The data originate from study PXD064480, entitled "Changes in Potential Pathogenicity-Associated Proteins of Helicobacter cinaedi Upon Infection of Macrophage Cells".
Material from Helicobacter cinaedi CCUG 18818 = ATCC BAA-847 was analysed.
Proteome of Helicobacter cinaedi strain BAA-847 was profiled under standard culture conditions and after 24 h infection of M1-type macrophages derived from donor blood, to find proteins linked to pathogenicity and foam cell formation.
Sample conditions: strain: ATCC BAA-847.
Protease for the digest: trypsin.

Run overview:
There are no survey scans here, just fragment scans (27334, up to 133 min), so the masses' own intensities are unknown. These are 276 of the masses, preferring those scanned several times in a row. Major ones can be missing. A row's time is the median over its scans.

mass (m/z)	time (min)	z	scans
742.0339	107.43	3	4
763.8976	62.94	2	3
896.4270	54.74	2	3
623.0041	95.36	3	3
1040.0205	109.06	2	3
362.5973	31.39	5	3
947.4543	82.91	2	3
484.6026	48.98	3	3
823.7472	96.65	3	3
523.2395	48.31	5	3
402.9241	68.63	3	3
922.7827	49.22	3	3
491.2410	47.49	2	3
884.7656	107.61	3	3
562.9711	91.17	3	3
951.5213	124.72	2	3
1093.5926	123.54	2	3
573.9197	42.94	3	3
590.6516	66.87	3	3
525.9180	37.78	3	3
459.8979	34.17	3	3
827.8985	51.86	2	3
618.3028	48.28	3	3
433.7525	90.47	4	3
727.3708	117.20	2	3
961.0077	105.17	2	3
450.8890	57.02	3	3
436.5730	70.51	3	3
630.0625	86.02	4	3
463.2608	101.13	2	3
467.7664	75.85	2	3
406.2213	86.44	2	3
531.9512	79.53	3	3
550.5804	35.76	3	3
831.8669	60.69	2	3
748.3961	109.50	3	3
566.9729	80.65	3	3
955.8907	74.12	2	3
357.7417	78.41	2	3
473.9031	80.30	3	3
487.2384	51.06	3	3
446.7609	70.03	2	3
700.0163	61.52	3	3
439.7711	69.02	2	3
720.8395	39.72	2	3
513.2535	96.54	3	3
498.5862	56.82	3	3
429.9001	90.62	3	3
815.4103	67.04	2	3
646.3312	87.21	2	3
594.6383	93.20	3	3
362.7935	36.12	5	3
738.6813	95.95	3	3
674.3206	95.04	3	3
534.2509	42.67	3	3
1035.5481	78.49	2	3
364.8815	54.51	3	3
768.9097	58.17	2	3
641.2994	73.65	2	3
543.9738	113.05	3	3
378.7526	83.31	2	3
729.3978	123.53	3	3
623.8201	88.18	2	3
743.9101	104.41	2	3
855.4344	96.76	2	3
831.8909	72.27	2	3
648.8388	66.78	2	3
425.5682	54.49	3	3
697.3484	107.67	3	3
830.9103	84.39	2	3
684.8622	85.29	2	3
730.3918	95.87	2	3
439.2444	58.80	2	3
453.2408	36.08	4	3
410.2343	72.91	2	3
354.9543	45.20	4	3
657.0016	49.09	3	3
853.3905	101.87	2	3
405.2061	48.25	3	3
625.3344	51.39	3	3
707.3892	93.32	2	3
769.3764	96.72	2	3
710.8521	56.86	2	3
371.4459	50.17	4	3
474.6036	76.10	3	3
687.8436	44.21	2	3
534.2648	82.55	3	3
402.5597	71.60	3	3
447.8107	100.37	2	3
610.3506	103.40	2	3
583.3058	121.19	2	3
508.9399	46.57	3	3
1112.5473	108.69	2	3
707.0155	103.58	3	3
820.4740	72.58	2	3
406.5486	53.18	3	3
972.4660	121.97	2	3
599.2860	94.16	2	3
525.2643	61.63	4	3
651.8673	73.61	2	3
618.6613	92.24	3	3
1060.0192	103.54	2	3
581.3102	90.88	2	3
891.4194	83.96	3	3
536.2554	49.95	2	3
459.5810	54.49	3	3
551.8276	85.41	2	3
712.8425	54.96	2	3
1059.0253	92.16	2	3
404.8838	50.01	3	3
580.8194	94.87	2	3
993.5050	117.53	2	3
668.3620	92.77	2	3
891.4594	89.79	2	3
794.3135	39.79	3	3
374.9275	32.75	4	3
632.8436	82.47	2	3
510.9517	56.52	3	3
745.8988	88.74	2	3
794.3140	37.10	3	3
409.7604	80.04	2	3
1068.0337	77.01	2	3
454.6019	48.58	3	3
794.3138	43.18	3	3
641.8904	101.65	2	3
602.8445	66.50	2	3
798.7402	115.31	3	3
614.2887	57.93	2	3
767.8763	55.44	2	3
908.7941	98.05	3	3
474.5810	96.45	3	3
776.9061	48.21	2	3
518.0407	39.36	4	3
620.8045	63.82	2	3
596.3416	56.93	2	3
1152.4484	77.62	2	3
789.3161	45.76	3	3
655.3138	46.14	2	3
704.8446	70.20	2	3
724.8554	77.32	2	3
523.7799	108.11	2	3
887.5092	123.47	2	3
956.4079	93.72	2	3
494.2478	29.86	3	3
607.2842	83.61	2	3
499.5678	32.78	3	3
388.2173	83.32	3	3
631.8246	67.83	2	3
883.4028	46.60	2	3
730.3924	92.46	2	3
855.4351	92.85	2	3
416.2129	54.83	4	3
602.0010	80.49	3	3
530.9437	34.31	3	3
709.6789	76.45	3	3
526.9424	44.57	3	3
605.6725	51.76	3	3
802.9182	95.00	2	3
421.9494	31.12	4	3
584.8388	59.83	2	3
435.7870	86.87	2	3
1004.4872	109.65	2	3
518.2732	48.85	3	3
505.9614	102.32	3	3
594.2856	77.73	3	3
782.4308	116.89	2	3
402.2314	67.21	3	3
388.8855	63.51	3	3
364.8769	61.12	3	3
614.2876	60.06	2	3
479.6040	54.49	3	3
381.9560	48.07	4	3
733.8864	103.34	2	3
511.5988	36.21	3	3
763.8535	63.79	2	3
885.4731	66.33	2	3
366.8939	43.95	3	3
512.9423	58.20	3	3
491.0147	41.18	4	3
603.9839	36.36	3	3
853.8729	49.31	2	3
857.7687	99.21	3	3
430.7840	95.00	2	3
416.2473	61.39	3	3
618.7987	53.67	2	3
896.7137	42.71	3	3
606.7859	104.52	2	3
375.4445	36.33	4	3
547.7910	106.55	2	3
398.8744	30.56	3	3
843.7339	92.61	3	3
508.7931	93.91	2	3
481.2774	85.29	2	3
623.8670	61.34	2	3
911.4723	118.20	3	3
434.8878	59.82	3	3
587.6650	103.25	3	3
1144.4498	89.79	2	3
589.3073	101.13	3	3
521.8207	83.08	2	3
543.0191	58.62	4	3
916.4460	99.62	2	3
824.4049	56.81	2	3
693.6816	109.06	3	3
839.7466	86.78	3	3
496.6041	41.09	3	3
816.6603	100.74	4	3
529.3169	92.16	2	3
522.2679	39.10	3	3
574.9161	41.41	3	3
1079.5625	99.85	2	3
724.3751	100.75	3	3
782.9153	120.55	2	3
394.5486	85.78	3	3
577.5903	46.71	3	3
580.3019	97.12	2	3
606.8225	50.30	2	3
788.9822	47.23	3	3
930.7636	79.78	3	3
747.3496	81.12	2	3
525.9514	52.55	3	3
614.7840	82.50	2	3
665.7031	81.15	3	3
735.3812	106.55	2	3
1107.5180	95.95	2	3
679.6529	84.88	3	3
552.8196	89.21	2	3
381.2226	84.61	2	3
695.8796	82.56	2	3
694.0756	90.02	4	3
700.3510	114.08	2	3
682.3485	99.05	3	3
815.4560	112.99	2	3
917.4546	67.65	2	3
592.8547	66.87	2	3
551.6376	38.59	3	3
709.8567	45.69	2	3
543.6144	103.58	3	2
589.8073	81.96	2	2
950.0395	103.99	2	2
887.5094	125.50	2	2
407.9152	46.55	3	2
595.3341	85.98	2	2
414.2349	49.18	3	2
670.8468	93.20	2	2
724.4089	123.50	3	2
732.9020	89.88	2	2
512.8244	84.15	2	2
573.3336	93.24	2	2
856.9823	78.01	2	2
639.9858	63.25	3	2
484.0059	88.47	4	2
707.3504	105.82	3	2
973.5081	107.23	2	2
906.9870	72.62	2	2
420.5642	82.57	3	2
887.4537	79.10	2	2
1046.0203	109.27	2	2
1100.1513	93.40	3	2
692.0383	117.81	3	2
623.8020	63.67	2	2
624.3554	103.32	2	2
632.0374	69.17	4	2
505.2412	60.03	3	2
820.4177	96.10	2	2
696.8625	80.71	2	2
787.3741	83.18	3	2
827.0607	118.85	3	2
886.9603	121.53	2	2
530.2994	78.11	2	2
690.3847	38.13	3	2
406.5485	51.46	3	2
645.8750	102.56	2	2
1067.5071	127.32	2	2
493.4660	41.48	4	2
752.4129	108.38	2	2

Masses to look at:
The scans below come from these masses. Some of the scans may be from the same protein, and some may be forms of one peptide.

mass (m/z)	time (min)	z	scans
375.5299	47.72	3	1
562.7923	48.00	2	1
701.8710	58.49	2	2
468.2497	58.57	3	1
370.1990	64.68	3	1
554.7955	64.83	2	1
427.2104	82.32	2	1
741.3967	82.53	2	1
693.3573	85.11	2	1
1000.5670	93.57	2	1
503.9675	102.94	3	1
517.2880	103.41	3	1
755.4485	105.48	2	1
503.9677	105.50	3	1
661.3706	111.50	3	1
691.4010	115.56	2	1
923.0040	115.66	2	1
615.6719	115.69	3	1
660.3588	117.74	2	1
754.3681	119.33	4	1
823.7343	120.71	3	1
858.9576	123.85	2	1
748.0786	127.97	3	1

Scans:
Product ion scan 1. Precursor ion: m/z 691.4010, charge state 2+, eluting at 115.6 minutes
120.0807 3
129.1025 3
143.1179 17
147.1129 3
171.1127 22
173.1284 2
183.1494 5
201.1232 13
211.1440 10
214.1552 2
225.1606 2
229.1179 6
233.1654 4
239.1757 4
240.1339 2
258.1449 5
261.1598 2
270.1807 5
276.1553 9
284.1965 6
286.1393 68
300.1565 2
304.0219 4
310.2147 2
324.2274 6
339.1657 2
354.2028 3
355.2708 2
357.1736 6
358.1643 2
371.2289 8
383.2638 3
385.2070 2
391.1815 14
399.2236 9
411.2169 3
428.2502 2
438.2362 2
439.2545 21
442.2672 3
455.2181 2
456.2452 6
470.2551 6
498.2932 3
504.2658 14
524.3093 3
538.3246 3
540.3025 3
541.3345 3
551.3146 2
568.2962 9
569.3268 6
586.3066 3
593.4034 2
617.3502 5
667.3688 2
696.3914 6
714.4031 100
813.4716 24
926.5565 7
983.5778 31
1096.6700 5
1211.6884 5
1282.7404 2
Sequence: VADLGLVPLLDEK (very high)
Protein: ATP-dependent zinc metalloprotease FtsH (ftsH_2, A0AAI8ML69)
Identified fragments:
- y6, 714.4031
- b3, 286.1393
- y9, 983.5778
- y7, 813.4716
- b2, 171.1127
- internal-PLLD, 439.2545
- a2, 143.1179
- y4, 504.2658
- y3, 391.1815
- internal-DL-CO, 201.1232
- internal-PL, 211.1440
- internal-PLLDE, 568.2962
- y2, 276.1553
- b4, 399.2236
- a4, 371.2289
- y8, 926.5565
- y6-H2O, 696.3914
- internal-ADLG, 357.1736
- internal-PLL, 324.2274
- internal-LGL, 284.1965
- b6, 569.3268
- b5, 456.2452
- internal-DL, 229.1179
- y5, 617.3502
- y10, 1096.6700
- internal-PL-CO, 183.1494
- y11, 1211.6884
- a3, 258.1449
- internal-GLV, 270.1807
- y1-H2O, 129.1025
- y1, 147.1129
- internal-LGLV, 383.2638
- a6, 541.3345
- a5, 428.2502
- internal-LVP, 310.2147
- internal-ADL, 300.1565
- b5-H2O, 438.2362
- b6-H2O, 551.3146

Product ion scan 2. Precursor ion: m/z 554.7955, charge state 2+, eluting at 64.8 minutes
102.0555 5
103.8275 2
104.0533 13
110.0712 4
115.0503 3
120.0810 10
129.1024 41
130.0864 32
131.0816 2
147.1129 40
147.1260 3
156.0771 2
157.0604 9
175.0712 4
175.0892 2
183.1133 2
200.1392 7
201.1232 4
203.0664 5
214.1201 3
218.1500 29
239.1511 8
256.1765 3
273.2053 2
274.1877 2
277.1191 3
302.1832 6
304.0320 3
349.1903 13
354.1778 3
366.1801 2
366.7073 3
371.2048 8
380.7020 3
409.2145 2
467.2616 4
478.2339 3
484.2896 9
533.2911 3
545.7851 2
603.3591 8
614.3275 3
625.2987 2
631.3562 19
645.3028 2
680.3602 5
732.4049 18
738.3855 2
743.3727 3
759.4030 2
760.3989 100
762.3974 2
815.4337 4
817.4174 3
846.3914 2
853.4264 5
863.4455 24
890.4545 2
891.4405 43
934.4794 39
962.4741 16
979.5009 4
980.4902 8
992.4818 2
Sequence: VRDLFEMAK (very high)
Protein: ATP-dependent zinc metalloprotease FtsH (ftsH_2, A0AAI8ML69)
Identified fragments:
- b6, 760.3989
- b7, 891.4405
- y1-H2O, 129.1024
- y1, 147.1129
- a8, 934.4794
- y1-NH3, 130.0864
- y2, 218.1500
- a7, 863.4455
- b5, 631.3562
- a6, 732.4049
- b8, 962.4741
- imm M, 104.0533
- y3, 349.1903
- imm F, 120.0810
- b4, 484.2896
- b2-NH3, 239.1511
- a5, 603.3591
- b3, 371.2048
- y2-H2O, 200.1392
- imm E, 102.0555
- b4-NH3, 467.2616
- y2-NH3, 201.1232
- b6^2+, 380.7020
- b3-NH3, 354.1778
- b2, 256.1765
- b6-NH3, 743.3727
- internal-FE, 277.1191
- y4, 478.2339
- b5-NH3, 614.3275
- y6, 738.3855
- parent-H2O^2+, 545.7851
- y5, 625.2987
- y8-NH3, 992.4818

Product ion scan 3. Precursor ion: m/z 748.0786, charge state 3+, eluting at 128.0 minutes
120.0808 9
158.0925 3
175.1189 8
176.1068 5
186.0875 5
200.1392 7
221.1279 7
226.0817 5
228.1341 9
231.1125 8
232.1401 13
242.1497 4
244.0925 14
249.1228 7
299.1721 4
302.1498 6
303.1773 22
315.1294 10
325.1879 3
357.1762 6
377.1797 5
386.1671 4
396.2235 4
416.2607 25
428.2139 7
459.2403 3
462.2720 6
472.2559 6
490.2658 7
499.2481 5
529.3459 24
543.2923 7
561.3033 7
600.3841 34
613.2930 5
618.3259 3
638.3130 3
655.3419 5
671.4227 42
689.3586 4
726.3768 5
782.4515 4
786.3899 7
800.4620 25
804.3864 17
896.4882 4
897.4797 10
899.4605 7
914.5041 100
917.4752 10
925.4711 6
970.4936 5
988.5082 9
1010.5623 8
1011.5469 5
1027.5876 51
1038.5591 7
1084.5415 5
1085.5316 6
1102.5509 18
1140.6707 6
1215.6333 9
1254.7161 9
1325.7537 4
Sequence: FTAGLAGADLANIINEAALLAGR (very high)
Protein: ATP-dependent zinc metalloprotease FtsH (ftsH_2, A0AAI8ML69)
Identified fragments:
- y9, 914.5041
- y10, 1027.5876
- y7, 671.4227
- y6, 600.3841
- y8, 800.4620
- y4, 416.2607
- y5, 529.3459
- y3, 303.1773
- b12, 1102.5509
- b9, 804.3864
- internal-NE, 244.0925
- y2, 232.1401
- y9-NH3, 897.4797
- internal-NEA, 315.1294
- b10, 917.4752
- b11, 988.5082
- imm F, 120.0808
- b13, 1215.6333
- y12, 1254.7161
- internal-NI, 228.1341
- y10-NH3, 1010.5623
- y1, 175.1189
- b2-H2O, 231.1125
- b6, 561.3033
- b5, 490.2658
- internal-NI-CO, 200.1392
- internal-INEA, 428.2139
- a2, 221.1279
- b10-H2O, 899.4605
- b6-H2O, 543.2923
- b2, 249.1228
- a5, 462.2720
- b5-H2O, 472.2559
- b12-NH3, 1085.5316
- internal-INE, 357.1762
- b3-H2O, 302.1498
- y11, 1140.6707
- b4, 377.1797
- internal-AN, 186.0875
- b12-H2O, 1084.5415
- b11-H2O, 970.4936
- internal-NE-H2O, 226.0817
- internal-LAN, 299.1721
- internal-NEAA, 386.1671
- y9-H2O, 896.4882
- internal-AGL, 242.1497
- b8, 689.3586
- y13, 1325.7537
- y8-H2O, 782.4515
- y1-NH3, 158.0925
- b7, 618.3259

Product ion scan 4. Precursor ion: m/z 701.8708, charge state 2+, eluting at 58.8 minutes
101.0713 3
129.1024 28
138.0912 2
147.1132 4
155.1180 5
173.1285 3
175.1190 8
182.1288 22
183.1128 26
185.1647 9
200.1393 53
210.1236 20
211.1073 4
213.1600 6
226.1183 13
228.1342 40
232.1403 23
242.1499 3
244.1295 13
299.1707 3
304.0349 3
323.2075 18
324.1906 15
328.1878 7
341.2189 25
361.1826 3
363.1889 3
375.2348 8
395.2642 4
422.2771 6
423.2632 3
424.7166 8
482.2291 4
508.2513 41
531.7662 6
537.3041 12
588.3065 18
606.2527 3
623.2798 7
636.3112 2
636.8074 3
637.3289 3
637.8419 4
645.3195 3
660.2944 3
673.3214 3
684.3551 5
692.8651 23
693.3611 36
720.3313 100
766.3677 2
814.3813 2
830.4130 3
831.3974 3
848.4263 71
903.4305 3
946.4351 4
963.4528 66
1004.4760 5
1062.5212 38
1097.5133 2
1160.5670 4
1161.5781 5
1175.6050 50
Sequence: QVLVDKPDFEGR (very high)
Protein: ATP-dependent zinc metalloprotease FtsH (ftsH_2, A0AAI8ML69)
Identified fragments:
- y6, 720.3313
- y7, 848.4263
- y8, 963.4528
- a2, 200.1393
- y10, 1175.6050
- y4, 508.2513
- b2, 228.1342
- y9, 1062.5212
- parent-NH3^2+, 693.3611
- b3, 341.2189
- y2, 232.1403
- parent-H2O^2+, 692.8651
- b2-H2O, 210.1236
- b3-H2O, 323.2075
- y10^2+, 588.3065
- b3-NH3, 324.1906
- internal-DK, 244.1295
- b5-H2O, 537.3041
- internal-VL-CO, 185.1647
- y1, 175.1190
- y7^2+, 424.7166
- y5, 623.2798
- internal-LVD, 328.1878
- b4-H2O, 422.2771
- y9^2+, 531.7662
- internal-VL, 213.1600
- y11^2+, 637.8419
- y8^2+, 482.2291
- y8-NH3, 946.4351
- b2-NH3, 211.1073
- b4-NH3, 423.2632
- y7-NH3, 831.3974
- y7-H2O, 830.4130
- y3, 361.1826
- y5-NH3, 606.2527
- a1, 101.0713

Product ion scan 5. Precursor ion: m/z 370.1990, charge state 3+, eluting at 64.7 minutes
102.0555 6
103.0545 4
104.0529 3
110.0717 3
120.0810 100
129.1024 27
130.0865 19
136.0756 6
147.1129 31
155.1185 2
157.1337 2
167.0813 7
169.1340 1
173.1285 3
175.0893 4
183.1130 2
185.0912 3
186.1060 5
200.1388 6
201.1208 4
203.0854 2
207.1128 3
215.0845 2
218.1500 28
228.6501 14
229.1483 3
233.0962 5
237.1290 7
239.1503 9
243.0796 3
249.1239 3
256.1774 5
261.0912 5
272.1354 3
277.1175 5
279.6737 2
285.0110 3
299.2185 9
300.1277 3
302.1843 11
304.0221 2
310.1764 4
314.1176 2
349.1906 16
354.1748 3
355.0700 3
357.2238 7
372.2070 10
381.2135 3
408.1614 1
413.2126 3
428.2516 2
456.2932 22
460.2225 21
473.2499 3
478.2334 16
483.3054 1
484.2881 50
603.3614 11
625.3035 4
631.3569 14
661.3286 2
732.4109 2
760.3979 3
The same neutral mass as scan 2, in a different charge state and at about the same time. Shared peaks include scan 2's b4, b5, b6, y1, y2, y3, y4 and y5.
Sequence: VRDLFEMAK (very high)
Protein: ATP-dependent zinc metalloprotease FtsH (ftsH_2, A0AAI8ML69)
Identified fragments:
- b2-NH3^2+, 120.0810
- b4, 484.2881
- y1, 147.1129
- y2, 218.1500
- y1-H2O, 129.1024
- a4, 456.2932
- y4-H2O, 460.2225
- y1-NH3, 130.0865
- y4, 478.2334
- y3, 349.1906
- b5, 631.3569
- a5, 603.3614
- b2-NH3, 239.1503
- imm E, 102.0555
- y2-H2O, 200.1388
- internal-EM, 261.0912
- b2, 256.1774
- internal-EM-CO, 233.0962
- b3^2+, 186.1060
- internal-FE, 277.1175
- y2-NH3, 201.1208
- y5, 625.3035
- internal-MA-CO, 175.0893
- b6, 760.3979
- internal-FE-CO, 249.1239
- internal-RD, 272.1354
- b3-NH3, 354.1748
- internal-EM-H2O, 243.0796
- imm M, 104.0529
- internal-MA, 203.0854
- internal-FEM, 408.1614

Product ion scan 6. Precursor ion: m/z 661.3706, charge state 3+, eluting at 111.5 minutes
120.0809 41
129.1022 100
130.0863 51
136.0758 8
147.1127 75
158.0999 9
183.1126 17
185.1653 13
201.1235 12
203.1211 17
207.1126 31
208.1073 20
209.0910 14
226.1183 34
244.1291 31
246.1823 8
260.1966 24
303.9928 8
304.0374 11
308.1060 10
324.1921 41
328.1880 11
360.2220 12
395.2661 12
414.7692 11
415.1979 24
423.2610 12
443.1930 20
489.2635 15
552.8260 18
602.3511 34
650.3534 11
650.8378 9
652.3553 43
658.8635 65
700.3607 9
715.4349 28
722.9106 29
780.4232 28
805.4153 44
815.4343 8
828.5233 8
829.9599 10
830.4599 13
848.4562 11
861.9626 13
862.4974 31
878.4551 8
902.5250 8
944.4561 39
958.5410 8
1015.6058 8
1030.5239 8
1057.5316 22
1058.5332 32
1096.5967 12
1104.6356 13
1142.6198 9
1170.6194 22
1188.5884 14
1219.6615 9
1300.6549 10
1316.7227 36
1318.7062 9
Sequence: [-17.0265]-QVLVDKPDFEGRLEILK (very high)
Protein: ATP-dependent zinc metalloprotease FtsH (ftsH_2, A0AAI8ML69)
Identified fragments:
- y1-H2O, 129.1022
- y1, 147.1127
- y11^2+, 658.8635
- y1-NH3, 130.0863
- b14^2+, 805.4153
- imm F, 120.0809
- b3, 324.1921
- y11, 1316.7227
- internal-DK, 244.1291
- y12^2+, 722.9106
- y13^2+, 780.4232
- y2, 260.1966
- y9^2+, 552.8260
- a2, 183.1126
- b15^2+, 861.9626
- y9, 1104.6356
- y14^2+ M+1, 830.4599
- b4, 423.2610
- a4, 395.2661
- y7^2+, 414.7692
- internal-LVD, 328.1880
- y11-NH3^2+, 650.3534
- y14^2+, 829.9599
- y10, 1219.6615
- b8, 878.4551
- y7, 828.5233

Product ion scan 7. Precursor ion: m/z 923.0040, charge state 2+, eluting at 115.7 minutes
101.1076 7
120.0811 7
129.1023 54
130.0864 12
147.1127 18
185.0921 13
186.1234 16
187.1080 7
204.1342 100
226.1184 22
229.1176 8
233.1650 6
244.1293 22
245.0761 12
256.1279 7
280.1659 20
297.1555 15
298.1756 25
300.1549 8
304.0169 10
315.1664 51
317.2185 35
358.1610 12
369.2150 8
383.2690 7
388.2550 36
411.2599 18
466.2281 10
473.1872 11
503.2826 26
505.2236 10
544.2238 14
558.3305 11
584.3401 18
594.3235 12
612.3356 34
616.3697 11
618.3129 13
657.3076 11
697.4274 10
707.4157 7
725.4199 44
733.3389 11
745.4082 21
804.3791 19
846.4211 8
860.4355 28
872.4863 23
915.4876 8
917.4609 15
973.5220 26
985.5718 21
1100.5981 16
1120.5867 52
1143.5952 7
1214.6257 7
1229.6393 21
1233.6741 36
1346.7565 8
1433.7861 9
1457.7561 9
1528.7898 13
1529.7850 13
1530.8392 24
Sequence: KDAPSIIFIDEIDAIGK (very high)
Protein: ATP-dependent zinc metalloprotease FtsH (ftsH_2, A0AAI8ML69)
Identified fragments:
- y2, 204.1342
- y1-H2O, 129.1023
- y10, 1120.5867
- b3, 315.1664
- b7, 725.4199
- y4, 388.2550
- y11, 1233.6741
- y3, 317.2185
- b6, 612.3356
- y8, 860.4355
- y9, 973.5220
- y5, 503.2826
- internal-PSI, 298.1756
- y14, 1530.8392
- b8, 872.4863
- b2-H2O, 226.1184
- b2, 244.1293
- y7, 745.4082
- b9, 985.5718
- b11, 1229.6393
- internal-PSI-H2O, 280.1659
- internal-PSII, 411.2599
- a6, 584.3401
- y1, 147.1127
- b10, 1100.5981
- y2-H2O, 186.1234
- b3-H2O, 297.1555
- internal-PS, 185.0921
- b14 M+1, 1529.7850
- b14, 1528.7898
- b6-H2O, 594.3235
- internal-DE, 245.0761
- internal-IDE, 358.1610
- y1-NH3, 130.0864
- internal-PSIIF, 558.3305
- internal-DEID, 473.1872
- y6, 616.3697
- a7, 697.4274
- b13, 1457.7561
- y13, 1433.7861
- internal-APSI, 369.2150
- y12, 1346.7565
- internal-IDA, 300.1549
- internal-ID, 229.1176
- a1, 101.1076
- internal-APS, 256.1279
- y2-NH3, 187.1080
- imm F, 120.0811
- b7-H2O, 707.4157

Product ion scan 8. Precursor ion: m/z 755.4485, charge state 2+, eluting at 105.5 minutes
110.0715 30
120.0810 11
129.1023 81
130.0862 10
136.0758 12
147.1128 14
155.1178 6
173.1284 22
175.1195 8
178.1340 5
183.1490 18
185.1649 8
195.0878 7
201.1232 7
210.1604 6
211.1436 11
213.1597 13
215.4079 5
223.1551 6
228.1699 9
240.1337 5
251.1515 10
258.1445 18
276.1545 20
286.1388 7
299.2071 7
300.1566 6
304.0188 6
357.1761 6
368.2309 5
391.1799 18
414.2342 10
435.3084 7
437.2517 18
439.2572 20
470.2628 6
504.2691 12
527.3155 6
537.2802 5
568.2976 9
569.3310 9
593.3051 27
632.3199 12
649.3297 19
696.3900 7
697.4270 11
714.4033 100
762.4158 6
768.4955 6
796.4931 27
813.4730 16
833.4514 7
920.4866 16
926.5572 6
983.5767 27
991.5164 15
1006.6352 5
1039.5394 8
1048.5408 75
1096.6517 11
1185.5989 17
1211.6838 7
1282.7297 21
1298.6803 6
Against scan 1, the neutral mass is about 128.10 Da heavier. The peaks in common include scan 1's y3, y4, y6, y7, y8, y9, y10 and y11. Moved by the same mass: scan 1's b2 to 299.2071 (b3 here), b3 to 414.2342 (b4 here), b4 to 527.3155 (b5 here), b6 to 697.4270 (b7 here).
Sequence: KVADLGLVPLLDEK (very high)
Protein: ATP-dependent zinc metalloprotease FtsH (ftsH_2, A0AAI8ML69)
Identified fragments:
- y6, 714.4033
- y1-H2O, 129.1023
- y9, 983.5767
- b8, 796.4931
- y12, 1282.7297
- internal-PLLD, 439.2572
- y2, 276.1545
- y2-H2O, 258.1445
- y3, 391.1799
- y7, 813.4730
- y1, 147.1128
- y4, 504.2691
- y10, 1096.6517
- b7, 697.4270
- b2-NH3, 211.1436
- y1-NH3, 130.0862
- b4, 414.2342
- b2, 228.1699
- internal-PLLDE, 568.2976
- y11, 1211.6838
- internal-VAD, 286.1388
- b3, 299.2071
- y6-H2O, 696.3900
- internal-ADL, 300.1566
- a8, 768.4955
- internal-ADLG, 357.1761
- b5, 527.3155
- y8, 926.5572
- b2-H2O, 210.1604
- b10, 1006.6352

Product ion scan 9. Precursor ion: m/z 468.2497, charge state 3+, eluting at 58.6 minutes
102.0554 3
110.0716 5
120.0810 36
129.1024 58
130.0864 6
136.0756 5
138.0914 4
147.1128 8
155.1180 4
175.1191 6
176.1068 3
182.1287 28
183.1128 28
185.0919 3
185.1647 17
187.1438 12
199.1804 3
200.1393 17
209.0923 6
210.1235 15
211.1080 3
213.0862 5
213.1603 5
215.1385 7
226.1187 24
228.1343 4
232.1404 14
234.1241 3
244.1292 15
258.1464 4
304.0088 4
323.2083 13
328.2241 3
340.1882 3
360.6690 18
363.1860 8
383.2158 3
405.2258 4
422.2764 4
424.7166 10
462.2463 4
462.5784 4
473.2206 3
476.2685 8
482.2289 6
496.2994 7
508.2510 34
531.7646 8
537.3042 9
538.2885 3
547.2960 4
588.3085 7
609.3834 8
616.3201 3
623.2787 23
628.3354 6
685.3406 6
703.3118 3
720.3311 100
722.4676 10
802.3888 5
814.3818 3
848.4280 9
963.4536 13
The same neutral mass as scan 4, in a different charge state and at about the same time. The peaks in common include that scan's y5, y6, y7, y7^2+, y8, y8^2+, y9^2+ and y10^2+.
Sequence: QVLVDKPDFEGR (very high)
Protein: ATP-dependent zinc metalloprotease FtsH (ftsH_2, A0AAI8ML69)
Identified fragments:
- y6, 720.3311
- imm F, 120.0810
- y4, 508.2510
- y5, 623.2787
- y6^2+, 360.6690
- internal-VL-CO, 185.1647
- a2, 200.1393
- b2-H2O, 210.1235
- internal-DK, 244.1292
- y2, 232.1404
- b3-H2O, 323.2083
- y8, 963.4536
- y7^2+, 424.7166
- b5-H2O, 537.3042
- y7, 848.4280
- y9^2+, 531.7646
- y10^2+, 588.3085
- y1, 175.1191
- y8^2+, 482.2289
- internal-VL, 213.1603
- internal-PD, 213.0862
- parent-NH3^3+, 462.5784
- b4-H2O, 422.2764
- parent-H2O^3+, 462.2463
- b2, 228.1343
- imm E, 102.0554
- y6-NH3, 703.3118
- internal-PD-CO, 185.0919
- y8-H2O^2+, 473.2206
- b5-NH3, 538.2885
- b2-NH3, 211.1080

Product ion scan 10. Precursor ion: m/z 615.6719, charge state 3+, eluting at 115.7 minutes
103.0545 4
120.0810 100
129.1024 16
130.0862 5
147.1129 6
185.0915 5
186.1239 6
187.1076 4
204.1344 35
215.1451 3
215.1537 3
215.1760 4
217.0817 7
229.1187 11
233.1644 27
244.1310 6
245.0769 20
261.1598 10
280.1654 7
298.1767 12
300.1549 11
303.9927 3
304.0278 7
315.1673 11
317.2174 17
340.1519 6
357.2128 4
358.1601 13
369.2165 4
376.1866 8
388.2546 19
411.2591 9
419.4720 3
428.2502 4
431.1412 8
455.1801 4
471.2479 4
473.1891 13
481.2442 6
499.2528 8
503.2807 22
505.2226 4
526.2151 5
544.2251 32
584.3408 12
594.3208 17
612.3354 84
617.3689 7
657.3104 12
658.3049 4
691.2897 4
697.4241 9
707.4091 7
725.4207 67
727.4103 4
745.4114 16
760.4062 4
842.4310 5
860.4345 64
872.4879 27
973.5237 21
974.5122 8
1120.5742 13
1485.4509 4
The same neutral mass as scan 7, at another charge and at about the same time. The peaks in common include scan 7's y2, y3, y4, y5, y7, y8, y9 and y10.
Sequence: KDAPSIIFIDEIDAIGK (very high)
Protein: ATP-dependent zinc metalloprotease FtsH (ftsH_2, A0AAI8ML69)
Identified fragments:
- imm F, 120.0810
- b6, 612.3354
- b7, 725.4207
- y8, 860.4345
- y2, 204.1344
- b8, 872.4879
- internal-IF-CO, 233.1644
- y5, 503.2807
- y9, 973.5237
- internal-DE, 245.0769
- y4, 388.2546
- b6-H2O, 594.3208
- y3, 317.2174
- y7, 745.4114
- y1-H2O, 129.1024
- y10, 1120.5742
- internal-IDE, 358.1601
- internal-DEID, 473.1891
- a6, 584.3408
- internal-PSI, 298.1767
- internal-IDA, 300.1549
- internal-ID, 229.1187
- b3, 315.1673
- internal-IF, 261.1598
- a7, 697.4241
- internal-PSII, 411.2591
- b5, 499.2528
- internal-FID, 376.1866
- b7-H2O, 707.4091
- internal-DE-CO, 217.0817
- internal-PSI-H2O, 280.1654
- y1, 147.1129
- b5-H2O, 481.2442
- b2, 244.1310
- internal-IDE-H2O, 340.1519
- y2-H2O, 186.1239
- y1-NH3, 130.0862
- internal-PS, 185.0915
- y8-H2O, 842.4310
- y7-H2O, 727.4103
- internal-APSI, 369.2165
- y2-NH3, 187.1076
- internal-IDEI, 471.2479

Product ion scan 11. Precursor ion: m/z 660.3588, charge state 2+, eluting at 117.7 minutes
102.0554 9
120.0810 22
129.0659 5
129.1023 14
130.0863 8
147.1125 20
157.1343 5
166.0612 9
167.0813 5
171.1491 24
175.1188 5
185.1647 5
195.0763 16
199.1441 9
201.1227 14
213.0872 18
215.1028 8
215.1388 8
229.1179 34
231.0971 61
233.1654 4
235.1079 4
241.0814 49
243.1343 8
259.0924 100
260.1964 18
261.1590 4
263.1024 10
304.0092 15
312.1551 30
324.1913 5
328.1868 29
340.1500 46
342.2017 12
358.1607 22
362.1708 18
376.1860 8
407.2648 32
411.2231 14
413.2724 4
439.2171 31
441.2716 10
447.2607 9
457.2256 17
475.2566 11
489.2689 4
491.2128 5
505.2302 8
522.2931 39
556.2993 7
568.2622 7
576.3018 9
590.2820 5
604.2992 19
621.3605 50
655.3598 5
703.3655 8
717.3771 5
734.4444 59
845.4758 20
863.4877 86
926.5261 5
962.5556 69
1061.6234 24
Sequence: EEVVEIVDFLK (very high)
Protein: ATP-dependent zinc metalloprotease FtsH (ftsH_2, A0AAI8ML69)
Identified fragments:
- b2, 259.0924
- y7, 863.4877
- y8, 962.5556
- a2, 231.0971
- y6, 734.4444
- y5, 621.3605
- b2-H2O, 241.0814
- b3-H2O, 340.1500
- y4, 522.2931
- internal-EV, 229.1179
- y3, 407.2648
- b4-H2O, 439.2171
- internal-EVV, 328.1868
- y9, 1061.6234
- internal-VV-CO, 171.1491
- imm F, 120.0810
- b3, 358.1607
- y1, 147.1125
- y7-H2O, 845.4758
- y2, 260.1964
- internal-VDF, 362.1708
- b4, 457.2256
- internal-EV-CO, 201.1227
- y1-H2O, 129.1023
- internal-VEI, 342.2017
- internal-IVDF, 475.2566
- internal-VVEI, 441.2716
- internal-DF, 263.1024
- a1, 102.0554
- internal-VV, 199.1441
- internal-VD, 215.1028
- internal-DFL, 376.1860
- internal-EI-CO, 215.1388
- internal-EI, 243.1343
- y1-NH3, 130.0863
- b5-H2O, 568.2622
- internal-VEI-H2O, 324.1913
- internal-DF-CO, 235.1079
- internal-FL-CO, 233.1654
- internal-FL, 261.1590

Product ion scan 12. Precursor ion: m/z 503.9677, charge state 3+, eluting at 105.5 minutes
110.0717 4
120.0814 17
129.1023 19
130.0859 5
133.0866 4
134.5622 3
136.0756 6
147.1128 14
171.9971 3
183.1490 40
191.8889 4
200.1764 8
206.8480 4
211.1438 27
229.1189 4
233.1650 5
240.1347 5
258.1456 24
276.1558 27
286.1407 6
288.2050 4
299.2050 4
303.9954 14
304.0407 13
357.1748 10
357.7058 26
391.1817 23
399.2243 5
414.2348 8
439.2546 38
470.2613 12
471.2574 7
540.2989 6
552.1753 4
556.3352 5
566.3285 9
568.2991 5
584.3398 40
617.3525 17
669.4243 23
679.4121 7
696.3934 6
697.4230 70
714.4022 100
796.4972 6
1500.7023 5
The same neutral mass as scan 8, in a different charge state and at about the same time. The peaks in common include that scan's b3, b4, b7, b8, y1, y2, y3 and y6.
Sequence: KVADLGLVPLLDEK (very high)
Protein: ATP-dependent zinc metalloprotease FtsH (ftsH_2, A0AAI8ML69)
Identified fragments:
- y6, 714.4022
- b7, 697.4230
- b6, 584.3398
- internal-PLLD, 439.2546
- y2, 276.1558
- b2-NH3, 211.1438
- y6^2+, 357.7058
- y2-H2O, 258.1456
- y3, 391.1817
- y1-H2O, 129.1023
- y5, 617.3525
- y1, 147.1128
- internal-ADLG, 357.1748
- b6-H2O, 566.3285
- b4, 414.2348
- a2, 200.1764
- b7-H2O, 679.4121
- y6-H2O, 696.3934
- b8, 796.4972
- internal-VAD, 286.1407
- internal-PLLDE, 568.2991
- internal-VADL, 399.2243
- y1-NH3, 130.0859
- b3, 299.2050
- internal-DL, 229.1189

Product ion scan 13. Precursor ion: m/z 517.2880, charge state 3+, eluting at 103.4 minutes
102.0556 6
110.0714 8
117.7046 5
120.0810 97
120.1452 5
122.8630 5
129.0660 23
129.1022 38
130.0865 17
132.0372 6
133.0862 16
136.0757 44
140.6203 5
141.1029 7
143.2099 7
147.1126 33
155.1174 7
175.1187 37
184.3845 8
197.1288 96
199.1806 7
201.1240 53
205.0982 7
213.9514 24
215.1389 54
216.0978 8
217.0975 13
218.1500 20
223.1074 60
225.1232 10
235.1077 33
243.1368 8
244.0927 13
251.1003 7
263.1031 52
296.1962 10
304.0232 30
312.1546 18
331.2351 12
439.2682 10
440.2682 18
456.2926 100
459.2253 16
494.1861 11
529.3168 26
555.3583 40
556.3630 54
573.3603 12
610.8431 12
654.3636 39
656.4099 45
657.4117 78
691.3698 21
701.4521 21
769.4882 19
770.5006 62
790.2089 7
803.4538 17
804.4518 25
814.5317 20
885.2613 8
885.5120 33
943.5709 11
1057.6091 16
Sequence: EISYNELKELIAK (very high)
Protein: ATP-dependent zinc metalloprotease FtsH (ftsH_2, A0AAI8ML69)
Identified fragments:
- a2, 215.1389
- y2-NH3, 201.1240
- imm Y, 136.0757
- y5-H2O, 555.3583
- y11^2+, 654.3636
- y1-H2O, 129.1022
- y1, 147.1126
- y9^2+, 529.3168
- y6, 701.4521
- y7, 814.5317
- y2, 218.1500
- b3-H2O, 312.1546
- y1-NH3, 130.0865
- y9, 1057.6091
- y3, 331.2351
- y10^2+, 610.8431
- y5, 573.3603
- internal-SYNE, 494.1861
- y8, 943.5709
- b2-H2O, 225.1232
- b2, 243.1368
- a1, 102.0556

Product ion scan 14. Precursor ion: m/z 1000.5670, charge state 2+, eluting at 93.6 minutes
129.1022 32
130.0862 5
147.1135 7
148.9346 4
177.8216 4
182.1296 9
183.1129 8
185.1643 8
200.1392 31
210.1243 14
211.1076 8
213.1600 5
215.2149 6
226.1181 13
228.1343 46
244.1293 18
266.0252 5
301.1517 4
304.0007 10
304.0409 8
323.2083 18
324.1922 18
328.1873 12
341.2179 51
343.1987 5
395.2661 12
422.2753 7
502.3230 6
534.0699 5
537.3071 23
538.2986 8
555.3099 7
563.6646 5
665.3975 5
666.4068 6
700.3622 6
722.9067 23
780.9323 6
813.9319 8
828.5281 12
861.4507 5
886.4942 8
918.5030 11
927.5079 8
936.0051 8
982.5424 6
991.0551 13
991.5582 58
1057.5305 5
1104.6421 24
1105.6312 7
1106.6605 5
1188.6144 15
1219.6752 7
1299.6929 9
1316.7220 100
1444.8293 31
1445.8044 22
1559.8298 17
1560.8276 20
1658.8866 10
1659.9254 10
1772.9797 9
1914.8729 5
Sequence: QVLVDKPDFEGRLEILK via the M+1 peak (very high)
Protein: ATP-dependent zinc metalloprotease FtsH (ftsH_2, A0AAI8ML69)
Identified fragments:
- y11, 1316.7220
- parent-NH3^2+, 991.5582
- b3, 341.2179
- b2, 228.1343
- y1-H2O, 129.1022
- a2, 200.1392
- y12, 1444.8293
- y9, 1104.6421
- y12^2+, 722.9067
- b5-H2O, 537.3071
- y13 M+1, 1560.8276
- b3-H2O, 323.2083
- b3-NH3, 324.1922
- internal-DK, 244.1293
- y13, 1559.8298
- b2-H2O, 210.1243
- parent-H2O^2+, 991.0551
- y7, 828.5281
- internal-LVD, 328.1873
- b16-NH3^2+, 918.5030
- y14, 1658.8866
- y11-NH3, 1299.6929
- y16-NH3^2+, 927.5079
- b14^2+, 813.9319
- b2-NH3, 211.1076
- y15^2+, 886.4942
- internal-VL-CO, 185.1643
- b4-H2O, 422.2753
- y10, 1219.6752
- y1, 147.1135
- b5, 555.3099
- b6-H2O M+1, 666.4068
- y4, 502.3230
- b6-H2O, 665.3975
- b15-H2O^2+, 861.4507
- internal-VL, 213.1600
- y1-NH3, 130.0862
- internal-VDK, 343.1987

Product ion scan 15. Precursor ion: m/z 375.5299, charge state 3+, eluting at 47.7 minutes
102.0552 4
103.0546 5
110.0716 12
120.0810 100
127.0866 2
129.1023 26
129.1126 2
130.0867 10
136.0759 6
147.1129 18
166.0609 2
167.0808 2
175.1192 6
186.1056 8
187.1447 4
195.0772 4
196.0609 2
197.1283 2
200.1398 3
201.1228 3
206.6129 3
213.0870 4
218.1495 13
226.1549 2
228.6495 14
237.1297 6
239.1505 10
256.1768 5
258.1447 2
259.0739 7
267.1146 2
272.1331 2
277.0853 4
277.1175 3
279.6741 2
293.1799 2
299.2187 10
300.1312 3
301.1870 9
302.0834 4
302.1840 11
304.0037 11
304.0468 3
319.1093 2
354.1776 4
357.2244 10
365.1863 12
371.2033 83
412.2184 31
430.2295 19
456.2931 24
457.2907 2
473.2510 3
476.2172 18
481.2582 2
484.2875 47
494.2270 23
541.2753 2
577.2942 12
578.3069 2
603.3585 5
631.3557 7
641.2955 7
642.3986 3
Compared with scan 2, this peptide measures about 15.99 Da heavier. Shared peaks include that scan's b2, b3, b4, b5, y1 and y2. Moved by the same mass: scan 2's y3 to 365.1863, y4 to 494.2270, y5 to 641.2955.
Sequence: VRDLFEM[+15.9949]AK (very high)
Protein: ATP-dependent zinc metalloprotease FtsH (ftsH_2, A0AAI8ML69)
Identified fragments:
- b2-NH3^2+, 120.0810
- b3, 371.2033
- b4, 484.2875
- y1-H2O, 129.1023
- a4, 456.2931
- y4, 494.2270
- y4-CH4SO, 430.2295
- y4-H2O, 476.2172
- y1, 147.1129
- y2, 218.1495
- y3, 365.1863
- y5-CH4SO, 577.2942
- b2-NH3, 239.1505
- y1-NH3, 130.0867
- y3-CH4SO, 301.1870
- b3^2+, 186.1056
- b5, 631.3557
- y5, 641.2955
- internal-EM[+15.9949]-H2O, 259.0739
- b2, 256.1768
- a5, 603.3585
- imm E, 102.0552
- internal-EM[+15.9949], 277.0853
- b3-NH3, 354.1776
- y2-H2O, 200.1398
- y2-NH3, 201.1228
- internal-FE, 277.1175
- internal-RD, 272.1331
- imm R, 129.1126

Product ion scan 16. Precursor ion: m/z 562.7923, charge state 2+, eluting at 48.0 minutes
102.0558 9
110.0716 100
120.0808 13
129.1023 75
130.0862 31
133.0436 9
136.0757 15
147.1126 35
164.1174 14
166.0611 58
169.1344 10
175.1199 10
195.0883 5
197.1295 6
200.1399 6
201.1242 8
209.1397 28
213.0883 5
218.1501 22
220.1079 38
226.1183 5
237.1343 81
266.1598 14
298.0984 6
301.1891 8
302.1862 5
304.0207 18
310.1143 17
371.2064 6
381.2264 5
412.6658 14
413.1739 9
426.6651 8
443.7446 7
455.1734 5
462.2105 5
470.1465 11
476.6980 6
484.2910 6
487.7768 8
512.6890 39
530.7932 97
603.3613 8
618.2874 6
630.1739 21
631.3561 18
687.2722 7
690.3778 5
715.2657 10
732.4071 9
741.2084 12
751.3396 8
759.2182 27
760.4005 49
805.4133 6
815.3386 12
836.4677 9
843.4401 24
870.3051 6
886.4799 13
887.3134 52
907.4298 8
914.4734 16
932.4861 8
The same neutral mass as scan 15, in a different charge state and at about the same time. Recurring here: scan 15's b3, b4, b5, y1 and y2.
Sequence: VRDLFEM[+15.9949]AK (very high)
Protein: ATP-dependent zinc metalloprotease FtsH (ftsH_2, A0AAI8ML69)
Identified fragments:
- parent-CH4SO^2+, 530.7932
- y1-H2O, 129.1023
- b6, 760.4005
- y1, 147.1126
- y1-NH3, 130.0862
- b7-CH4SO, 843.4401
- y2, 218.1501
- b5, 631.3561
- b8-CH4SO, 914.4734
- imm F, 120.0808
- a6, 732.4071
- imm E, 102.0558
- b7, 907.4298
- y3-CH4SO, 301.1891
- y2-NH3, 201.1242
- a5, 603.3613
- b3, 371.2064
- b4, 484.2910
- y7-CH4SO, 805.4133
- y2-H2O, 200.1399
- y6-CH4SO, 690.3778

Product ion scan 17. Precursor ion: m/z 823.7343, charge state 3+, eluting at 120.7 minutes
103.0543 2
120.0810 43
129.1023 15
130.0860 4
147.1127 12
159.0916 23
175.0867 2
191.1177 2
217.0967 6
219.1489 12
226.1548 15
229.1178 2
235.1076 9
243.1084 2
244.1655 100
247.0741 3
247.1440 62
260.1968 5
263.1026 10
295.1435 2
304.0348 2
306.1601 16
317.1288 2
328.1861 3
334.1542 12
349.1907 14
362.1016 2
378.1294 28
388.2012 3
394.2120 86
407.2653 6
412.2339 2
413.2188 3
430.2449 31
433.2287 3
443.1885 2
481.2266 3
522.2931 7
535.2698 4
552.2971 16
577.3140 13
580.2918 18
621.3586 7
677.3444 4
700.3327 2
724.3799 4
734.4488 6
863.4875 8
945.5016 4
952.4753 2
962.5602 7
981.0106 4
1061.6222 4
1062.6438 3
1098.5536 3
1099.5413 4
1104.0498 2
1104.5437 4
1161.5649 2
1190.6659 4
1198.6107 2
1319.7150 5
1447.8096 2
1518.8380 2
Compared with scan 11, this peptide measures about 1149.48 Da heavier. Shared peaks include that scan's y2, y3, y4, y5, y6, y7, y8 and y9.
Sequence: FDDMAGNAEAKEEVVEIVDFLK (very high)
Protein: ATP-dependent zinc metalloprotease FtsH (ftsH_2, A0AAI8ML69)
Identified fragments:
- imm F, 120.0810
- b3, 378.1294
- y1-H2O, 129.1023
- y1, 147.1127
- b2, 263.1026
- a2, 235.1076
- y7, 863.4875
- y4, 522.2931
- y8, 962.5602
- y5, 621.3586
- y3, 407.2653
- y6, 734.4488
- y11, 1319.7150
- y2, 260.1968
- y17^2+, 945.5016
- y9, 1061.6222
- y1-NH3, 130.0860
- y20^2+ M+1, 1104.5437
- y10, 1190.6659
- y18^2+, 981.0106
- internal-EVV, 328.1861
- y12, 1447.8096
- internal-DDM, 362.1016
- y21^2+, 1161.5649
- y20^2+, 1104.0498
- y13, 1518.8380
- internal-AGN, 243.1084

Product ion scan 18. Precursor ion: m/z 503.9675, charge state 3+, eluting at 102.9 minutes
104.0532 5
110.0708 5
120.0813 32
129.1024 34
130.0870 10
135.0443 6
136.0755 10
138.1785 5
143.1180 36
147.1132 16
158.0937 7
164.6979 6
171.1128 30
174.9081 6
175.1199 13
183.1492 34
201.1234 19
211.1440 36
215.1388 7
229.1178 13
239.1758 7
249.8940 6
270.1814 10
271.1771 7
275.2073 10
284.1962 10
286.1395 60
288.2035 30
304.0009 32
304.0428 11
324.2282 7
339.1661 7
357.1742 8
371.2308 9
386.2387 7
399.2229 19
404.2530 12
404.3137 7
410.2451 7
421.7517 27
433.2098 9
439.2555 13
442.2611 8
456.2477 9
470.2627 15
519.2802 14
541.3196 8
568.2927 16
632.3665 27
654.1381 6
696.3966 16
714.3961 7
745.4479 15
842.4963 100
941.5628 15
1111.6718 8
Against scan 1, this peptide measures about 128.09 Da heavier. The peaks in common include scan 1's b2, b3, b4, b5 and y1. Moved by the same mass: that scan's y2 to 404.2530 (y3 here), y3 to 519.2802 (y4 here), y4 to 632.3665 (y5 here), y5 to 745.4479 (y6 here), y6 to 842.4963 (y7 here).
Sequence: VADLGLVPLLDEKK (very high)
Protein: ATP-dependent zinc metalloprotease FtsH (ftsH_2, A0AAI8ML69)
Identified fragments:
- y7, 842.4963
- b3, 286.1395
- internal-PL, 211.1440
- a2, 143.1180
- y1-H2O, 129.1024
- internal-PL-CO, 183.1492
- b2, 171.1128
- y5, 632.3665
- y7^2+, 421.7517
- b4, 399.2229
- internal-DL-CO, 201.1234
- internal-PLLDEK, 696.3966
- y1, 147.1132
- y6, 745.4479
- y8, 941.5628
- y4, 519.2802
- internal-PLLD, 439.2555
- internal-DL, 229.1178
- y3, 404.2530
- y2, 275.2073
- internal-LGL, 284.1962
- y1-NH3, 130.0870
- internal-GLV, 270.1814
- b5, 456.2477
- a4, 371.2308
- y10, 1111.6718
- internal-ADLG, 357.1742
- internal-PLL, 324.2282
- y3-H2O, 386.2387

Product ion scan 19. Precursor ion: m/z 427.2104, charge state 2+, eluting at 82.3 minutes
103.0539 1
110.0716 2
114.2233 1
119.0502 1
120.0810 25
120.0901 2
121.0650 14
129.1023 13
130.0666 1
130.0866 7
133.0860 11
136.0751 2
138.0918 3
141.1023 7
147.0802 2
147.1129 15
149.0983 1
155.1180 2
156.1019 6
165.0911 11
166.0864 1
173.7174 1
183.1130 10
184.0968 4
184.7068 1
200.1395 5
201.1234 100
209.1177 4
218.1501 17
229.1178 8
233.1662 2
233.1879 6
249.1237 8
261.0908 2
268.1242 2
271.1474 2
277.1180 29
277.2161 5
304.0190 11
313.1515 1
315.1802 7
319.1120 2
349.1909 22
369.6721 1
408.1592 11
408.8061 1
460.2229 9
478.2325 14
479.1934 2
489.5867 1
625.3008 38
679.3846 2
Against scan 5, this peptide measures about 255.17 Da lighter. Shared peaks include that scan's y1, y2, y3, y4 and y5. Moved by the same mass: scan 5's b4 to 229.1178 (b2 here).
Sequence: DLFEMAK (very high)
Protein: ATP-dependent zinc metalloprotease FtsH (ftsH_2, A0AAI8ML69)
Identified fragments:
- a2, 201.1234
- y5, 625.3008
- internal-FE, 277.1180
- imm F, 120.0810
- y3, 349.1909
- y2, 218.1501
- y1, 147.1129
- y4, 478.2325
- y1-H2O, 129.1023
- internal-FEM, 408.1592
- y4-H2O, 460.2229
- b2, 229.1178
- internal-FE-CO, 249.1237
- y1-NH3, 130.0866
- y2-H2O, 200.1395
- internal-FEMA, 479.1934
- internal-EM, 261.0908
- y5^2+, 313.1515

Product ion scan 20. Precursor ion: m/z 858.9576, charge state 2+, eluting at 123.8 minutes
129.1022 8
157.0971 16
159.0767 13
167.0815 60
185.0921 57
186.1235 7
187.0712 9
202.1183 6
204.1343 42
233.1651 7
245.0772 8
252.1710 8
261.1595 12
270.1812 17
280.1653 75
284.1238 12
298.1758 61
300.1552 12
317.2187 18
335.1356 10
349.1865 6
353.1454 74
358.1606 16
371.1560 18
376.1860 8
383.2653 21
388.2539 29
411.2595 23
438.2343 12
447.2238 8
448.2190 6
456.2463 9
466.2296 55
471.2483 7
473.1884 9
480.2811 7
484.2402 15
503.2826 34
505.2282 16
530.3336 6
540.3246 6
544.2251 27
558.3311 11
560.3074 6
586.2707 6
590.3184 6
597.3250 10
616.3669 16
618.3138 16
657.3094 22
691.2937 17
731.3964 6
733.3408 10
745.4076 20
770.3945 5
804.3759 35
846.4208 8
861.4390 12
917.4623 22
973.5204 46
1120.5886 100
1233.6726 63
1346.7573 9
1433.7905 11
Compared with scan 7, the neutral mass is about 128.09 Da lighter. The peaks in common include that scan's y5, y6, y7, y9, y10, y11, y12 and y13. Shifted by that mass: scan 7's b3 to 187.0712 (b2 here), b6 to 484.2402 (b5 here), b7 to 597.3250 (b6 here).
Sequence: DAPSIIFIDEIDAIGK (very high)
Protein: ATP-dependent zinc metalloprotease FtsH (ftsH_2, A0AAI8ML69)
Identified fragments:
- y10, 1120.5886
- internal-PSI-H2O, 280.1653
- b4-H2O, 353.1454
- y11, 1233.6726
- internal-PSI, 298.1758
- internal-PS-H2O, 167.0815
- internal-PS, 185.0921
- b5-H2O, 466.2296
- y9, 973.5204
- y2, 204.1343
- y5, 503.2826
- y4, 388.2539
- internal-PSII, 411.2595
- y7, 745.4076
- b4, 371.1560
- y3, 317.2187
- internal-FIDE, 505.2282
- y6, 616.3669
- internal-IDE, 358.1606
- internal-PS-CO, 157.0971
- b5, 484.2402
- a2, 159.0767
- internal-IDA, 300.1552
- b3, 284.1238
- internal-IF, 261.1595
- y13, 1433.7905
- internal-PSIIF, 558.3311
- b6, 597.3250
- y12, 1346.7573
- b2, 187.0712
- internal-DEID, 473.1884
- a5, 456.2463
- y1-H2O, 129.1022
- internal-FID, 376.1860
- internal-DE, 245.0772
- internal-IF-CO, 233.1651
- internal-IDEI, 471.2483
- y2-H2O, 186.1235

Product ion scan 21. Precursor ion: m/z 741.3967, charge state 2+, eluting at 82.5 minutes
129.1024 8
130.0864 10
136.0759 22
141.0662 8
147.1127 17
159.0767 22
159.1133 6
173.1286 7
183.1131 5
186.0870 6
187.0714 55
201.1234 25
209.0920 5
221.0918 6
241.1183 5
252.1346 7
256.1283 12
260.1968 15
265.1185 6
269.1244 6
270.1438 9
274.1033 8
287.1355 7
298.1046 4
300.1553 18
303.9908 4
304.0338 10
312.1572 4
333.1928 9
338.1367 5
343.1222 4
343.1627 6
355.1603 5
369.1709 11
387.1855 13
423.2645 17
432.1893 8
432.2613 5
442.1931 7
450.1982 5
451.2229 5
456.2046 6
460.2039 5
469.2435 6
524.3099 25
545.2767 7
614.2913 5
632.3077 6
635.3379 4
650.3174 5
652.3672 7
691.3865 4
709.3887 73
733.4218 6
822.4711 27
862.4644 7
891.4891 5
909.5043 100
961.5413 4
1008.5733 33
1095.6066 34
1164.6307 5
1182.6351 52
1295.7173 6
Sequence: GEISSVSIGQTYIK (very high)
Protein: ATP-dependent zinc metalloprotease FtsH (ftsH_2, A0AAI8ML69)
Identified fragments:
- y8, 909.5043
- y6, 709.3887
- b2, 187.0714
- y11, 1182.6351
- y10, 1095.6066
- y9, 1008.5733
- y7, 822.4711
- internal-IS, 201.1234
- y4, 524.3099
- imm Y, 136.0759
- a2, 159.0767
- b3, 300.1553
- y1, 147.1127
- y3, 423.2645
- y2, 260.1968
- b4, 387.1855
- y1-NH3, 130.0864
- y1-H2O, 129.1024
- internal-GQT, 287.1355
- internal-IS-CO, 173.1286
- y5, 652.3672
- internal-GQT-H2O, 269.1244
- internal-TY, 265.1185
- b5-H2O, 456.2046
- y12, 1295.7173
- internal-GQ, 186.0870
- y11-H2O, 1164.6307
- y8-H2O, 891.4891
- internal-GQTY, 450.1982
- internal-IS-H2O, 183.1131
- y5-NH3, 635.3379
Likely interfering peptide: YGGGGEVESTIVWK, 2+, precursor 741.37. Ions: b2 221.0918, y2 333.1928, y3 432.2613, y6 733.4218, y7 862.4644, y8 961.5413

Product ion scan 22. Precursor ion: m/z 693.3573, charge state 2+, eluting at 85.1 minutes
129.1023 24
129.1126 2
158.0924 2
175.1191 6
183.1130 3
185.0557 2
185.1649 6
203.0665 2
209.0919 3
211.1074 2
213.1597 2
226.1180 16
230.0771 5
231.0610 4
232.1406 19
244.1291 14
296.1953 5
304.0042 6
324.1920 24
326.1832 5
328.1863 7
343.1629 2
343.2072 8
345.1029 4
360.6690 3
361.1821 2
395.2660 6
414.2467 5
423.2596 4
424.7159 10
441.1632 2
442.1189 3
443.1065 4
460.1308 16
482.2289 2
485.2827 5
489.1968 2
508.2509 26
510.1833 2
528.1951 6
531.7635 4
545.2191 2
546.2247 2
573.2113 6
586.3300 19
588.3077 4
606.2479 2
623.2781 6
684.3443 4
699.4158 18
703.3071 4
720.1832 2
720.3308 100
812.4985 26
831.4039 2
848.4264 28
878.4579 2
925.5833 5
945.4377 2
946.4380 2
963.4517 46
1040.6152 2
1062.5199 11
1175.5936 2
Relative to scan 4, the neutral mass is about 17.03 Da lighter. Recurring here: that scan's y7, y7^2+, y8, y8^2+, y9, y9^2+, y10 and y10^2+. Moved by the same mass: that scan's b2 to 211.1074, b3 to 324.1920.
Sequence: [-17.0265]-QVLVDKPDFEGR (very high)
Protein: ATP-dependent zinc metalloprotease FtsH (ftsH_2, A0AAI8ML69)
Identified fragments:
- y6, 720.3308
- y8, 963.4517
- y7, 848.4264
- y4, 508.2509
- b3, 324.1920
- y2, 232.1406
- internal-DK, 244.1291
- y9, 1062.5199
- y7^2+, 424.7159
- internal-LVD, 328.1863
- y1, 175.1191
- y5, 623.2781
- a4, 395.2660
- internal-VL-CO, 185.1649
- a3, 296.1953
- y9^2+, 531.7635
- y10^2+, 588.3077
- b4, 423.2596
- y6-NH3, 703.3071
- parent-H2O^2+, 684.3443
- y6^2+, 360.6690
- a2, 183.1130
- y1-NH3, 158.0924
- y8^2+, 482.2289
- y7-NH3, 831.4039
- y5-NH3, 606.2479
- internal-PDFE, 489.1968
- y10, 1175.5936
- b2, 211.1074
- y8-H2O, 945.4377
- imm R, 129.1126
- y3, 361.1821
- internal-VL, 213.1597
- b8, 878.4579

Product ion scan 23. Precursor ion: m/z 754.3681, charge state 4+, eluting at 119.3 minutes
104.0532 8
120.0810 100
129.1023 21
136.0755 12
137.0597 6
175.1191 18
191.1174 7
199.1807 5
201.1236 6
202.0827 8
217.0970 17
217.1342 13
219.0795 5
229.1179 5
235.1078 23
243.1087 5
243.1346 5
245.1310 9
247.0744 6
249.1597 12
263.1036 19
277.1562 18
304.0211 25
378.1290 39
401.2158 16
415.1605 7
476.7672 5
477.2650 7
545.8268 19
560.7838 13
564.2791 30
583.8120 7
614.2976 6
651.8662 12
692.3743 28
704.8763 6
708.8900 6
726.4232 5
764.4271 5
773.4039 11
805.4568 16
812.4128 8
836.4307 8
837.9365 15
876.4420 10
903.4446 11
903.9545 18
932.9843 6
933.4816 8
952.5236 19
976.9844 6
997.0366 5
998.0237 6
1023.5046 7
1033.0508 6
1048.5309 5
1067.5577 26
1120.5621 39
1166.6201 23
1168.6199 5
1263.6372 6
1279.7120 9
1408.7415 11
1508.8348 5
Relative to scan 17, the neutral mass is about 545.26 Da heavier. The peaks in common include that scan's b2 and b3. Shifted by that mass: that scan's y1 to 692.3743 (y5 here), y2 to 805.4568 (y6 here), y3 to 952.5236 (y7 here), y4 to 1067.5577 (y8 here), y5 to 1166.6201 (y9 here).
Sequence: FDDMAGNAEAKEEVVEIVDFLKYPER (very high)
Protein: ATP-dependent zinc metalloprotease FtsH (ftsH_2, A0AAI8ML69)
Identified fragments:
- imm F, 120.0810
- b3, 378.1290
- y4, 564.2791
- y5, 692.3743
- y8, 1067.5577
- y9, 1166.6201
- a2, 235.1078
- y7, 952.5236
- b2, 263.1036
- y1, 175.1191
- y6, 805.4568
- y3, 401.2158
- imm Y, 136.0755
- y11, 1408.7415
- y10, 1279.7120
- imm M, 104.0532
- y15^2+ M+1, 933.4816
- y21^3+, 812.4128
- y9^2+, 583.8120
- internal-DM, 247.0744
- y11^2+, 704.8763
- y15^2+, 932.9843
- internal-EV-CO, 201.1236
- internal-DM-CO, 219.0795
- y16^2+, 997.0366
- internal-EV, 229.1179
- internal-AGN, 243.1087
- internal-EI, 243.1346
- y7^2+, 476.7672

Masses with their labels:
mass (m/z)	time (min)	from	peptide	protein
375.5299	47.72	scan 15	VRDLFEM[+15.9949]AK	ATP-dependent zinc metalloprotease FtsH (A0AAI8ML69)
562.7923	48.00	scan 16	VRDLFEM[+15.9949]AK	ATP-dependent zinc metalloprotease FtsH (A0AAI8ML69)
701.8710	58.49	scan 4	QVLVDKPDFEGR	ATP-dependent zinc metalloprotease FtsH (A0AAI8ML69)
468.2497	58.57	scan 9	QVLVDKPDFEGR	ATP-dependent zinc metalloprotease FtsH (A0AAI8ML69)
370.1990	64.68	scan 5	VRDLFEMAK	ATP-dependent zinc metalloprotease FtsH (A0AAI8ML69)
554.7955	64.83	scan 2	VRDLFEMAK	ATP-dependent zinc metalloprotease FtsH (A0AAI8ML69)
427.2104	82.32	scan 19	DLFEMAK	ATP-dependent zinc metalloprotease FtsH (A0AAI8ML69)
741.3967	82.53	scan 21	GEISSVSIGQTYIK	ATP-dependent zinc metalloprotease FtsH (A0AAI8ML69)
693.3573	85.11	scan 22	[-17.0265]-QVLVDKPDFEGR	ATP-dependent zinc metalloprotease FtsH (A0AAI8ML69)
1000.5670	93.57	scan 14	QVLVDKPDFEGRLEILK via the M+1 peak	ATP-dependent zinc metalloprotease FtsH (A0AAI8ML69)
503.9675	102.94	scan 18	VADLGLVPLLDEKK	ATP-dependent zinc metalloprotease FtsH (A0AAI8ML69)
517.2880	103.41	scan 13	EISYNELKELIAK	ATP-dependent zinc metalloprotease FtsH (A0AAI8ML69)
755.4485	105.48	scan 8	KVADLGLVPLLDEK	ATP-dependent zinc metalloprotease FtsH (A0AAI8ML69)
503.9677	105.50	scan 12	KVADLGLVPLLDEK	ATP-dependent zinc metalloprotease FtsH (A0AAI8ML69)
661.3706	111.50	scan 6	[-17.0265]-QVLVDKPDFEGRLEILK	ATP-dependent zinc metalloprotease FtsH (A0AAI8ML69)
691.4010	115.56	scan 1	VADLGLVPLLDEK	ATP-dependent zinc metalloprotease FtsH (A0AAI8ML69)
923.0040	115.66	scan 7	KDAPSIIFIDEIDAIGK	ATP-dependent zinc metalloprotease FtsH (A0AAI8ML69)
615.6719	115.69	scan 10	KDAPSIIFIDEIDAIGK	ATP-dependent zinc metalloprotease FtsH (A0AAI8ML69)
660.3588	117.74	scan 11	EEVVEIVDFLK	ATP-dependent zinc metalloprotease FtsH (A0AAI8ML69)
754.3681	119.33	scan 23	FDDMAGNAEAKEEVVEIVDFLKYPER	ATP-dependent zinc metalloprotease FtsH (A0AAI8ML69)
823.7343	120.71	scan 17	FDDMAGNAEAKEEVVEIVDFLK	ATP-dependent zinc metalloprotease FtsH (A0AAI8ML69)
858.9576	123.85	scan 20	DAPSIIFIDEIDAIGK	ATP-dependent zinc metalloprotease FtsH (A0AAI8ML69)
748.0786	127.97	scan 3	FTAGLAGADLANIINEAALLAGR	ATP-dependent zinc metalloprotease FtsH (A0AAI8ML69)

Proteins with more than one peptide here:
- Scans 1, 2, 3, 4, 5, 6, 7, 8, 9, 10, 11, 12, 13, 14, 15, 16, 17, 18, 19, 20, 21, 22 and 23: 15 peptides of ATP-dependent zinc metalloprotease FtsH (ftsH_2, A0AAI8ML69). These scans cover residues 51-77, 93-107, 170-195, 252-277, 337-353 and 373-395 of its 631 residues.